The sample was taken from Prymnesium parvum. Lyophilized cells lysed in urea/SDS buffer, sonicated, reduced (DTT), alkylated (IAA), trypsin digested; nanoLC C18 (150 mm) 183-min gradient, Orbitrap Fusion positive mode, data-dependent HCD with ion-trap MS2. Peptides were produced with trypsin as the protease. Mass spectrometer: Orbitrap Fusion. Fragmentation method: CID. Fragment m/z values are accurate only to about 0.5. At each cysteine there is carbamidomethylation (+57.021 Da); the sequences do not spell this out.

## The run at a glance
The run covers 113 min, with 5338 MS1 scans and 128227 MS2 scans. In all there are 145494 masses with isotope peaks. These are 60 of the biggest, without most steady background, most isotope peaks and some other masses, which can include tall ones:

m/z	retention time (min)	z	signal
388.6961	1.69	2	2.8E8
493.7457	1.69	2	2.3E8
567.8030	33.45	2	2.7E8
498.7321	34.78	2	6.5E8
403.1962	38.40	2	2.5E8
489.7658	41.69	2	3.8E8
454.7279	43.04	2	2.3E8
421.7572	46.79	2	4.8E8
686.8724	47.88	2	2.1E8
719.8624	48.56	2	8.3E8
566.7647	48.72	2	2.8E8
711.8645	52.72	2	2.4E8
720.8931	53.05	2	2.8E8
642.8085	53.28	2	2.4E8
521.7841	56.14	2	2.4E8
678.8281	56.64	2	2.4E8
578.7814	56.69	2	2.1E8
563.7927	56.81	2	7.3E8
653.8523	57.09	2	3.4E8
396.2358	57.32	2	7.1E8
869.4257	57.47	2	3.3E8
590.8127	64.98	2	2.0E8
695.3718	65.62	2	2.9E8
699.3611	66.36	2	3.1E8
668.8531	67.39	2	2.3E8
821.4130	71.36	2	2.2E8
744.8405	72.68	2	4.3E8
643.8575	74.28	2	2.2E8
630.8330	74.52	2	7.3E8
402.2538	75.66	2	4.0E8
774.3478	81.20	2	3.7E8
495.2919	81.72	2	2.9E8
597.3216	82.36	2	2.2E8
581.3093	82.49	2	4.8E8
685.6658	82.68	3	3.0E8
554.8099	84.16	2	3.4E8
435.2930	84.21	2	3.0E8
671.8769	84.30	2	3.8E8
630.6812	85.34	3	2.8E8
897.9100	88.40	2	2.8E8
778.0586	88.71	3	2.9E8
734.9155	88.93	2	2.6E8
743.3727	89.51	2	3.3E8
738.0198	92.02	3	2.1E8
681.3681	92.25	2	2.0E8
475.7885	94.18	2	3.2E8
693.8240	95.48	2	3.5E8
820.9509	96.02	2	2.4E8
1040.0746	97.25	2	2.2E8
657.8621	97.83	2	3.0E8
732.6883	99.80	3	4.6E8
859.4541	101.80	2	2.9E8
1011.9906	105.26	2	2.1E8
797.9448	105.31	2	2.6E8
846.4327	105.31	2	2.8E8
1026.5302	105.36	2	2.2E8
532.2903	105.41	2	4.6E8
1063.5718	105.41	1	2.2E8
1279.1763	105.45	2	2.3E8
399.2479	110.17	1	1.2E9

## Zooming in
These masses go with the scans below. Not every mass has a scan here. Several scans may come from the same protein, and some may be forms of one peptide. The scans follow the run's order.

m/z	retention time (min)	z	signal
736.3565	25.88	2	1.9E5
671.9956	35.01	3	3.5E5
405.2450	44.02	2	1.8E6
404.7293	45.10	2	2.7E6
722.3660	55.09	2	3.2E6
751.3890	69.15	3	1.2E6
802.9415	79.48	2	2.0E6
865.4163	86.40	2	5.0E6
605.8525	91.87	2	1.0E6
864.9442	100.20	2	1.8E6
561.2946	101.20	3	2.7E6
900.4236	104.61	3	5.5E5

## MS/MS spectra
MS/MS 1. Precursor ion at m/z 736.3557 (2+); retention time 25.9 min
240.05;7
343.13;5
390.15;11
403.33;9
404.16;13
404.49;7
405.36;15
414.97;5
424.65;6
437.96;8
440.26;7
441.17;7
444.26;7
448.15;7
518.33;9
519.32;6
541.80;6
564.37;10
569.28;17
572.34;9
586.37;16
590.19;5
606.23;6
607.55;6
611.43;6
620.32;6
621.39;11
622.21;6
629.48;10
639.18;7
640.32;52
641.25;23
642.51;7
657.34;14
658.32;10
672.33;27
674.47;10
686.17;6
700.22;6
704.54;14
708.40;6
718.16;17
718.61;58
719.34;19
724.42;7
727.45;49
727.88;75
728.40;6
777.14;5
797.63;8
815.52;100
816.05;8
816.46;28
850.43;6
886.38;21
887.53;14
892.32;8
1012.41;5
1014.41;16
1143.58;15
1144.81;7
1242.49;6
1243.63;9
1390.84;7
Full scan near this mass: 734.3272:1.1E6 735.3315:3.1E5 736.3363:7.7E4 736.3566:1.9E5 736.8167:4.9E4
ID: QTVEQAPAEGAGSAR 0.99
Labelled peaks:
m/z 390.15: y(4)+
m/z 518.33: y(6)+
m/z 718.61: y(8)+
m/z 815.52: y(9)+
m/z 886.38: y(10)+
m/z 1014.41: y(11)+
m/z 1143.58: y(12)+
m/z 572.34: y(12)++
m/z 1242.49: y(13)+
m/z 672.33: y(14)++
m/z 586.37: b(5)+
m/z 657.34: b(6)+
m/z 444.26: y(5)-NH3+
m/z 700.22: y(8)-H2O+
m/z 440.26: b(4)-H2O+
m/z 441.17: b(4)-NH3+
m/z 569.28: b(5)-NH3+
m/z 639.18: b(6)-H2O+
m/z 640.32: b(6)-NH3+
m/z 629.48: a(6)+ or y(7)-H2O+
m/z 727.45: p-H2O++
m/z 641.25: b(6)-NH3+ isotope
m/z 887.53: y(10)+ isotope

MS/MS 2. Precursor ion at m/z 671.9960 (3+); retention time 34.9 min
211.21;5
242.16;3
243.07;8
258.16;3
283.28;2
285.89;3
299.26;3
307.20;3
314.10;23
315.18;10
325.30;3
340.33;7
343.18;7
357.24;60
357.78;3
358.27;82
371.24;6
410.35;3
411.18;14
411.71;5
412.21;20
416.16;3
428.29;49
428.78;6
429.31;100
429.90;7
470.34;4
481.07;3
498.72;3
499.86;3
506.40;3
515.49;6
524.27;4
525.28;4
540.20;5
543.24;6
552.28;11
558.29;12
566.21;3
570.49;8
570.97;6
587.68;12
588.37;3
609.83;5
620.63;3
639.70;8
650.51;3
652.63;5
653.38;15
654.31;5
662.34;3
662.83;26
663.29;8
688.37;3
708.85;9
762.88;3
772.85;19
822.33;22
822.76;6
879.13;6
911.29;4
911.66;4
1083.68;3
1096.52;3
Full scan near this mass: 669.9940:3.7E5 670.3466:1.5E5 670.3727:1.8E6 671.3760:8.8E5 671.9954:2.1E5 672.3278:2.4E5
ID: ADAIVQNQAPTSPESDSKR 0.90
Labelled peaks:
m/z 552.28: y(10)++
m/z 587.68: y(11)++
m/z 708.85: y(13)++
m/z 772.85: y(14)++
m/z 879.13: y(16)++
m/z 258.16: b(3)+
m/z 371.24: b(4)+
m/z 470.34: b(5)+
m/z 822.33: y(15)++ or b(8)-H2O+

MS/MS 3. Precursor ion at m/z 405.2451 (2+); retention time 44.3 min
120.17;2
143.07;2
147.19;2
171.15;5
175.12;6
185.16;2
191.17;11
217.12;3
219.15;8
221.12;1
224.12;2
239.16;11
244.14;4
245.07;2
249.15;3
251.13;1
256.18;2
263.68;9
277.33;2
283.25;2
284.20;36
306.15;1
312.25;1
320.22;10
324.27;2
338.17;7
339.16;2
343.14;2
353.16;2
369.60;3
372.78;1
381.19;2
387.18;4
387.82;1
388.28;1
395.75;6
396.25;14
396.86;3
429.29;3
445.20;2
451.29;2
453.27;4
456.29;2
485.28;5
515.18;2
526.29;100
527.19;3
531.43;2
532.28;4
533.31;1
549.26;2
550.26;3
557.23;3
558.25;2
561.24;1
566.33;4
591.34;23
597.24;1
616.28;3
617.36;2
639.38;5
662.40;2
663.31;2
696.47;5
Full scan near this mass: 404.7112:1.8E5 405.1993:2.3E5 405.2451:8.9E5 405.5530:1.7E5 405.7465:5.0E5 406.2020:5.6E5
ID: LGLPGQPK 0.99
Labelled peaks:
m/z 147.19: y(1)+
m/z 244.14: y(2)+
m/z 429.29: y(4)+
m/z 526.29: y(5)+
m/z 263.68: y(5)++
m/z 639.38: y(6)+
m/z 320.22: y(6)++
m/z 696.47: y(7)+
m/z 171.15: b(2)+
m/z 284.20: b(3)+
m/z 381.19: b(4)+
m/z 566.33: b(6)+
m/z 663.31: b(7)+
m/z 256.18: a(3)+
m/z 396.25: p-H2O++
m/z 527.19: y(5)+ isotope

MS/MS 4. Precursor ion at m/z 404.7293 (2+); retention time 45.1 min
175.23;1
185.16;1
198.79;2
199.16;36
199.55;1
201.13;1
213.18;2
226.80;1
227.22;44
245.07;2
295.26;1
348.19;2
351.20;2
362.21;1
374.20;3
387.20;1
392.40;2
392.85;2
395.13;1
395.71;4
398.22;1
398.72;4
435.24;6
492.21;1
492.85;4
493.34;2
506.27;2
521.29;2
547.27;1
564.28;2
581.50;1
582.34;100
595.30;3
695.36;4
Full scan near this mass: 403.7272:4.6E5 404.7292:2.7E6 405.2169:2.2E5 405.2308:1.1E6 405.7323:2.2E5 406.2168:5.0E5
ID: LLFSNSK 0.99
Labelled peaks:
m/z 435.24: y(4)+
m/z 582.34: y(5)+
m/z 695.36: y(6)+
m/z 227.22: b(2)+
m/z 374.20: b(3)+
m/z 199.16: a(2)+
m/z 395.71: p-H2O++

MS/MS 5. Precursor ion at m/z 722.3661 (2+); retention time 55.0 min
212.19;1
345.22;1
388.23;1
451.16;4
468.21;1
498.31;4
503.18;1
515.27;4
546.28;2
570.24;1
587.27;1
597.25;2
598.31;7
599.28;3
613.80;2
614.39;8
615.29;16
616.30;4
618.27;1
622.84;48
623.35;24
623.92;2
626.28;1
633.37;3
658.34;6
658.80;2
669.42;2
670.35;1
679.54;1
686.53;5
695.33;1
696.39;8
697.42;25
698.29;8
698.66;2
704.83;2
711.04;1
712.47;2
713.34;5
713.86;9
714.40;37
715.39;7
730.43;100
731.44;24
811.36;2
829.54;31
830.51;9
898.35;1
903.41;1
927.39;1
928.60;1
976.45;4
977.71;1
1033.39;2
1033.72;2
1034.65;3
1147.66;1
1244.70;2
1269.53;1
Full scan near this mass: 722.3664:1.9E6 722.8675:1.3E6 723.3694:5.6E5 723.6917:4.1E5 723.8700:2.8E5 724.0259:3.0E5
ID: AGAPNGFVPSGGSAVR 0.99
Labelled peaks:
m/z 345.22: y(3)+
m/z 633.37: y(7)+
m/z 730.43: y(8)+
m/z 829.54: y(9)+
m/z 976.45: y(10)+
m/z 1033.72: y(11)+
m/z 622.84: y(13)++
m/z 658.34: y(14)++
m/z 615.29: b(7)+
m/z 714.40: b(8)+
m/z 712.47: y(8)-H2O+
m/z 613.80: y(13)-H2O++
m/z 451.16: b(6)-NH3+
m/z 598.31: b(7)-NH3+
m/z 696.39: b(8)-H2O+
m/z 697.42: b(8)-NH3+
m/z 599.28: b(7)-NH3+ isotope
m/z 698.29: b(8)-NH3+ isotope
m/z 715.39: b(8)+ isotope
m/z 731.44: y(8)+ isotope
m/z 830.51: y(9)+ isotope

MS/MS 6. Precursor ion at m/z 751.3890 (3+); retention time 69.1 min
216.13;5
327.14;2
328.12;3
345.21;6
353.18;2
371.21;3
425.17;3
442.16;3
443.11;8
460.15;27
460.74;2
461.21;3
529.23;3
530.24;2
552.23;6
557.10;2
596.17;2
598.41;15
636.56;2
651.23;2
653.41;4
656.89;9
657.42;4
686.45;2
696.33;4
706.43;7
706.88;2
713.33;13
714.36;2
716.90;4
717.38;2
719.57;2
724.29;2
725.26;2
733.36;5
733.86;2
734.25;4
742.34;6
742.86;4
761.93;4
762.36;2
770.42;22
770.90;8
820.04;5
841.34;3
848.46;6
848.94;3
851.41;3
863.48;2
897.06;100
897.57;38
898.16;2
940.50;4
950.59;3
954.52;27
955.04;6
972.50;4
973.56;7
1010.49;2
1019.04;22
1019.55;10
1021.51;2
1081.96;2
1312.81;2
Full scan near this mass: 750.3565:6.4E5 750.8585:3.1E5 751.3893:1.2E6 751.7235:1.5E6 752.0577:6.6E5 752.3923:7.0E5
ID: TNEDPGVQVPTVAYQPGKPVR 0.99
Labelled peaks:
m/z 371.21: y(3)+
m/z 653.41: y(6)+
m/z 1312.81: y(12)+
m/z 656.89: y(12)++
m/z 706.43: y(13)++
m/z 770.42: y(14)++
m/z 820.04: y(15)++
m/z 848.46: y(16)++
m/z 897.06: y(17)++
m/z 598.41: y(17)+++
m/z 954.52: y(18)++
m/z 1019.04: y(19)++
m/z 216.13: b(2)+
m/z 345.21: b(3)+
m/z 460.15: b(4)+
m/z 713.33: b(7)+
m/z 841.34: b(8)+
m/z 940.50: b(9)+
m/z 328.12: b(3)-NH3+
m/z 442.16: b(4)-H2O+
m/z 696.33: b(7)-NH3+
m/z 529.23: a(5)+
m/z 714.36: b(7)+ isotope

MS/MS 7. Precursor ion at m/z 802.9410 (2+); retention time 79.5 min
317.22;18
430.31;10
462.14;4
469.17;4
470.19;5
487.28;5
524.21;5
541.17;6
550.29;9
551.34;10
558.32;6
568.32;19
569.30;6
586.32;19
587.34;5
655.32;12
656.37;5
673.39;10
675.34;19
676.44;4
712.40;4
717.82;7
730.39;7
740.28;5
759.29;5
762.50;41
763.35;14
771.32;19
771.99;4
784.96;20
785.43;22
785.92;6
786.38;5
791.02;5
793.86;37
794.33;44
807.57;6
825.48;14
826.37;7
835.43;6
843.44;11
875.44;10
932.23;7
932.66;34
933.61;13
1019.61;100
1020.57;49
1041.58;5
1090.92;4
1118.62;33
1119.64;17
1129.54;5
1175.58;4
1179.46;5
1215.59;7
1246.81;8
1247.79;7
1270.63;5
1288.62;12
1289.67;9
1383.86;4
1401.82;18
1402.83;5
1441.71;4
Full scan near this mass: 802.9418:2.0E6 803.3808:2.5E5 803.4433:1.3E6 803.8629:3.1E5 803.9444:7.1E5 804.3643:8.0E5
ID: IGTSQVSGLSSSAILGK 0.99
Labelled peaks:
m/z 317.22: y(3)+
m/z 430.31: y(4)+
m/z 675.34: y(7)+
m/z 762.50: y(8)+
m/z 875.44: y(9)+
m/z 932.66: y(10)+
m/z 1019.61: y(11)+
m/z 1118.62: y(12)+
m/z 1246.81: y(13)+
m/z 717.82: y(15)++
m/z 487.28: b(5)+
m/z 586.32: b(6)+
m/z 673.39: b(7)+
m/z 730.39: b(8)+
m/z 843.44: b(9)+
m/z 1175.58: b(13)+
m/z 1288.62: b(14)+
m/z 1401.82: b(15)+
m/z 469.17: b(5)-H2O+
m/z 470.19: b(5)-NH3+
m/z 568.32: b(6)-H2O+
m/z 655.32: b(7)-H2O+
m/z 712.40: b(8)-H2O+
m/z 825.48: b(9)-H2O+
m/z 1270.63: b(14)-H2O+
m/z 1383.86: b(15)-H2O+
m/z 1441.71: b(16)-NH3+
m/z 558.32: a(6)+
m/z 794.33: p-H2O++
m/z 587.34: b(6)+ isotope
m/z 676.44: y(7)+ isotope
m/z 763.35: y(8)+ isotope
m/z 933.61: y(10)+ isotope
m/z 1020.57: y(11)+ isotope
m/z 1119.64: y(12)+ isotope
m/z 1247.79: y(13)+ isotope
m/z 1289.67: b(14)+ isotope
m/z 1402.83: b(15)+ isotope

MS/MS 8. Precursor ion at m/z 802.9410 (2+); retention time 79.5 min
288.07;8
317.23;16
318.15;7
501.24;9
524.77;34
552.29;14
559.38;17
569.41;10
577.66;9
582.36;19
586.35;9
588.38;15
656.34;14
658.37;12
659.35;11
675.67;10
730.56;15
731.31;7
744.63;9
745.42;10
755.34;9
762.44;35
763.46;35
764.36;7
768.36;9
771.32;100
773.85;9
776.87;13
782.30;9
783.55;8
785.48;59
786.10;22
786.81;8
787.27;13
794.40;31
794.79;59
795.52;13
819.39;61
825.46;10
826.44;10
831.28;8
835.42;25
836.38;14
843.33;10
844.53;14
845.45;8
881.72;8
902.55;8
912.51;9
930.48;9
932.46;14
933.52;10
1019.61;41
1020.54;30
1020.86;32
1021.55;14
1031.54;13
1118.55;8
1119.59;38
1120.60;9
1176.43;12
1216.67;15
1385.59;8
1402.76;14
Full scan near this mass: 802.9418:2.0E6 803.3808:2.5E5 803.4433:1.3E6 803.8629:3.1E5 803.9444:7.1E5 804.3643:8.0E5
Same precursor as scan 7 and at about the same time. The peaks in common include scan 7's b(6)+, b(9)+, y(3)+, y(8)+, y(10)+, y(11)+ and y(12)+.
ID: IGTSQVSGLSSSAILGK 0.99
Labelled peaks:
m/z 317.23: y(3)+
m/z 588.38: y(6)+
m/z 762.44: y(8)+
m/z 932.46: y(10)+
m/z 1019.61: y(11)+
m/z 1118.55: y(12)+
m/z 586.35: b(6)+
m/z 843.33: b(9)+
m/z 930.48: b(10)+
m/z 745.42: y(8)-NH3+
m/z 569.41: b(6)-NH3+
m/z 656.34: b(7)-NH3+
m/z 825.46: b(9)-H2O+
m/z 826.44: b(9)-NH3+
m/z 912.51: b(10)-H2O+
m/z 902.55: a(10)+
m/z 658.37: y(7)-NH3+ or y(14)-H2O++
m/z 794.79: p-NH3++
m/z 933.52: y(10)+ isotope
m/z 1020.54: y(11)+ isotope

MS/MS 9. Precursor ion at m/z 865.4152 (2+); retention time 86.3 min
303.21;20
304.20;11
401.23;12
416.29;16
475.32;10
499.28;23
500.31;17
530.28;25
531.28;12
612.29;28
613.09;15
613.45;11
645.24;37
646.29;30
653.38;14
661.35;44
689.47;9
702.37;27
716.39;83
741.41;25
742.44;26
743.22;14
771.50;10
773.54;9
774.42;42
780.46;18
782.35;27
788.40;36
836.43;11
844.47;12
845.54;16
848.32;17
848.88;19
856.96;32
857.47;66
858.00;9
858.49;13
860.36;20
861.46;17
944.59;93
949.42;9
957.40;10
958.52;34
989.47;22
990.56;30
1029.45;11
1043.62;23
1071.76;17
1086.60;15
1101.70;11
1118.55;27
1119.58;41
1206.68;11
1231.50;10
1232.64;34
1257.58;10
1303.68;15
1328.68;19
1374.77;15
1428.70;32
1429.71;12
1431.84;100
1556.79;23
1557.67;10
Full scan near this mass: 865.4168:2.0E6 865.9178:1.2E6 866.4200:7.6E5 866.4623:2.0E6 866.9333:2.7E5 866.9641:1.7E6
ID: DLQAALEESQDNLQR 0.99
Labelled peaks:
m/z 303.21: y(2)+
m/z 416.29: y(3)+
m/z 530.28: y(4)+
m/z 645.24: y(5)+
m/z 773.54: y(6)+
m/z 860.36: y(7)+
m/z 989.47: y(8)+
m/z 1118.55: y(9)+
m/z 1231.50: y(10)+
m/z 499.28: b(5)+
m/z 612.29: b(6)+
m/z 741.41: b(7)+
m/z 957.40: b(9)+
m/z 531.28: y(4)+ isotope

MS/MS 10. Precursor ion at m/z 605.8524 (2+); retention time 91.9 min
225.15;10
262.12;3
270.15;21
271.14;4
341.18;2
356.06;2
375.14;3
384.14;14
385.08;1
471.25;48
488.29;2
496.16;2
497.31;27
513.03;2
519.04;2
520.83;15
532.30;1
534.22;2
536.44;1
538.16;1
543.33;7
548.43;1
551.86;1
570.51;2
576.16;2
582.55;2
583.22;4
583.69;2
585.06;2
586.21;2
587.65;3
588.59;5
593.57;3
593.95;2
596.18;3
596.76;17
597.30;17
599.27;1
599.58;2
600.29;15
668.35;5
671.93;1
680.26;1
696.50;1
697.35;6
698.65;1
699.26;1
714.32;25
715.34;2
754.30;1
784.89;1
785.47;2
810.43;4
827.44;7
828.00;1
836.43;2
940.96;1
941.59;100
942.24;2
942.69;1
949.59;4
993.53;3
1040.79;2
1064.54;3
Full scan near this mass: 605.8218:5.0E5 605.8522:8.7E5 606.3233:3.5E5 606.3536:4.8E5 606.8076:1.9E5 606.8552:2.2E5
ID: GLVPENLLIDK 0.99
Labelled peaks:
m/z 262.12: y(2)+
m/z 375.14: y(3)+
m/z 488.29: y(4)+
m/z 941.59: y(8)+
m/z 471.25: y(8)++
m/z 520.83: y(9)++
m/z 270.15: b(3)+
m/z 836.43: b(8)+
m/z 949.59: b(9)+
m/z 1064.54: b(10)+
m/z 697.35: y(6)-H2O+
m/z 827.44: y(7)-NH3+
m/z 596.76: p-H2O++

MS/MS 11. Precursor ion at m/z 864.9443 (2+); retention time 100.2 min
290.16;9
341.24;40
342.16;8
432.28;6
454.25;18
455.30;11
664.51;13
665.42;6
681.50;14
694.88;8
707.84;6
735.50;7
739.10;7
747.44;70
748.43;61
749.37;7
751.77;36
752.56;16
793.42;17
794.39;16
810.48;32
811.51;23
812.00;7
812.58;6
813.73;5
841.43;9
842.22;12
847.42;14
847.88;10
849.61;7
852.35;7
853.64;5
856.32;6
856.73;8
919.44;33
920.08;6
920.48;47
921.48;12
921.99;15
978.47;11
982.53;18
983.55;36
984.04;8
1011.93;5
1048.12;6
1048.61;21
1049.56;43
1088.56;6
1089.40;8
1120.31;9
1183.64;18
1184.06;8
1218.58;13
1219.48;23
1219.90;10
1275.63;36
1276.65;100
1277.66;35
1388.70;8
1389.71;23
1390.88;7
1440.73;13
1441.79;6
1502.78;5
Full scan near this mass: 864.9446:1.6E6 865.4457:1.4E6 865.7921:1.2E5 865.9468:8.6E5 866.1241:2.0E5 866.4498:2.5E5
ID: NILIGGLEGDPNFVDR 0.99
Labelled peaks:
m/z 290.16: y(2)+
m/z 747.44: y(6)+
m/z 919.44: y(8)+
m/z 1048.61: y(9)+
m/z 1218.58: y(11)+
m/z 1275.63: y(12)+
m/z 1388.70: y(13)+
m/z 694.88: y(13)++
m/z 751.77: y(14)++
m/z 341.24: b(3)+
m/z 454.25: b(4)+
m/z 681.50: b(7)+
m/z 810.48: b(8)+
m/z 982.53: b(10)+
m/z 664.51: b(7)-NH3+
m/z 793.42: b(8)-NH3+
m/z 849.61: b(9)-H2O+
m/z 665.42: b(7)-NH3+ isotope

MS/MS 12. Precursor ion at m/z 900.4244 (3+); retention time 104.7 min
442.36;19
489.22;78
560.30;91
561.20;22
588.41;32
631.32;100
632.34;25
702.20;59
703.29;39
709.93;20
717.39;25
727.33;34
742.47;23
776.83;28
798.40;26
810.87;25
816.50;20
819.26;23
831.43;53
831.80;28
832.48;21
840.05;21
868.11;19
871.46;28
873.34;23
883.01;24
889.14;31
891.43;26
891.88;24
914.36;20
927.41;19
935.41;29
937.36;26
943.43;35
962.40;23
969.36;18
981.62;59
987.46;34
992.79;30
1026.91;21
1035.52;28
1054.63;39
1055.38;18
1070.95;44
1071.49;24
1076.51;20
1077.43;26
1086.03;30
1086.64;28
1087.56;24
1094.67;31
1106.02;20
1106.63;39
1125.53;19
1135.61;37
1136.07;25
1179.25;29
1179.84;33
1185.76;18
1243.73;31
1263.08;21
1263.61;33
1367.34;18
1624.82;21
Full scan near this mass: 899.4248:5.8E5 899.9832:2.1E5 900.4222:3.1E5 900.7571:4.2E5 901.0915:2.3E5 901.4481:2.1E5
ID: EAIAAAEAAQQAQLDAANMEAAADQAR 0.90
Labelled peaks:
m/z 489.22: y(4)+
m/z 560.30: y(5)+
m/z 631.32: y(6)+
m/z 702.20: y(7)+
m/z 831.43: y(8)+
m/z 962.40: y(9)+
m/z 1076.51: y(10)+
m/z 727.33: b(8)+
m/z 798.40: b(9)+
m/z 1054.63: b(11)+
m/z 1125.53: b(12)+
m/z 776.83: b(16)++
m/z 935.41: b(19)++
m/z 1070.95: b(22)++
m/z 1106.02: b(23)++
m/z 1263.08: b(26)++
m/z 561.20: y(5)+ isotope
m/z 632.34: y(6)+ isotope

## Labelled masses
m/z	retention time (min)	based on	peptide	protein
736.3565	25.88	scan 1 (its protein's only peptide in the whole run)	QTVEQAPAEGAGSAR	Transcription factor CBF/NF-Y/archaeal histone domain-containing protein (A0AB34K215) (rests on one peptide)
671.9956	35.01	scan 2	ADAIVQNQAPTSPESDSKR	Kinetoplast-associated protein-like protein (A0AB34JTN1)
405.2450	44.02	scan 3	LGLPGQPK	peptidylprolyl isomerase (A0AB34JJ14)
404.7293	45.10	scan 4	LLFSNSK	peptidylprolyl isomerase (A0AB34JJ14)
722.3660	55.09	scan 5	AGAPNGFVPSGGSAVR	peptidylprolyl isomerase (A0AB34JJ14)
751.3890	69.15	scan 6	TNEDPGVQVPTVAYQPGKPVR	WW domain-containing protein (A0AB34IZC7)
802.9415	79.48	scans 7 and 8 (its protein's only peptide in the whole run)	IGTSQVSGLSSSAILGK	Integrin alpha-2 domain-containing protein (A0AB34JL81) (rests on one peptide)
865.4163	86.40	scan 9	DLQAALEESQDNLQR	peptidylprolyl isomerase (A0AB34JJ14)
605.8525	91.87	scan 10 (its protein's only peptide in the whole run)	GLVPENLLIDK	cAMP-dependent protein kinase (A0AB34IWM2) (rests on one peptide)
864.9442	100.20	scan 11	NILIGGLEGDPNFVDR	WW domain-containing protein (A0AB34IZC7)
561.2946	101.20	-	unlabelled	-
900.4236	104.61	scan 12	EAIAAAEAAQQAQLDAANMEAAADQAR	Kinetoplast-associated protein-like protein (A0AB34JTN1)

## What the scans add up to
- Scans 2 and 12: 2 peptides of Kinetoplast-associated protein-like protein (AB1Y20_019922, A0AB34JTN1). These scans cover residues 501-527 and 768-786 of its 797 residues.
- Scans 3, 4, 5 and 9: 4 peptides of peptidylprolyl isomerase (AB1Y20_021047, A0AB34JJ14). These scans cover residues 73-80, 84-105 and 299-314 of its 428 residues.
- Scans 6 and 11: 2 peptides of WW domain-containing protein (AB1Y20_004479, A0AB34IZC7). These scans cover residues 58-78 and 111-126 of its 350 residues.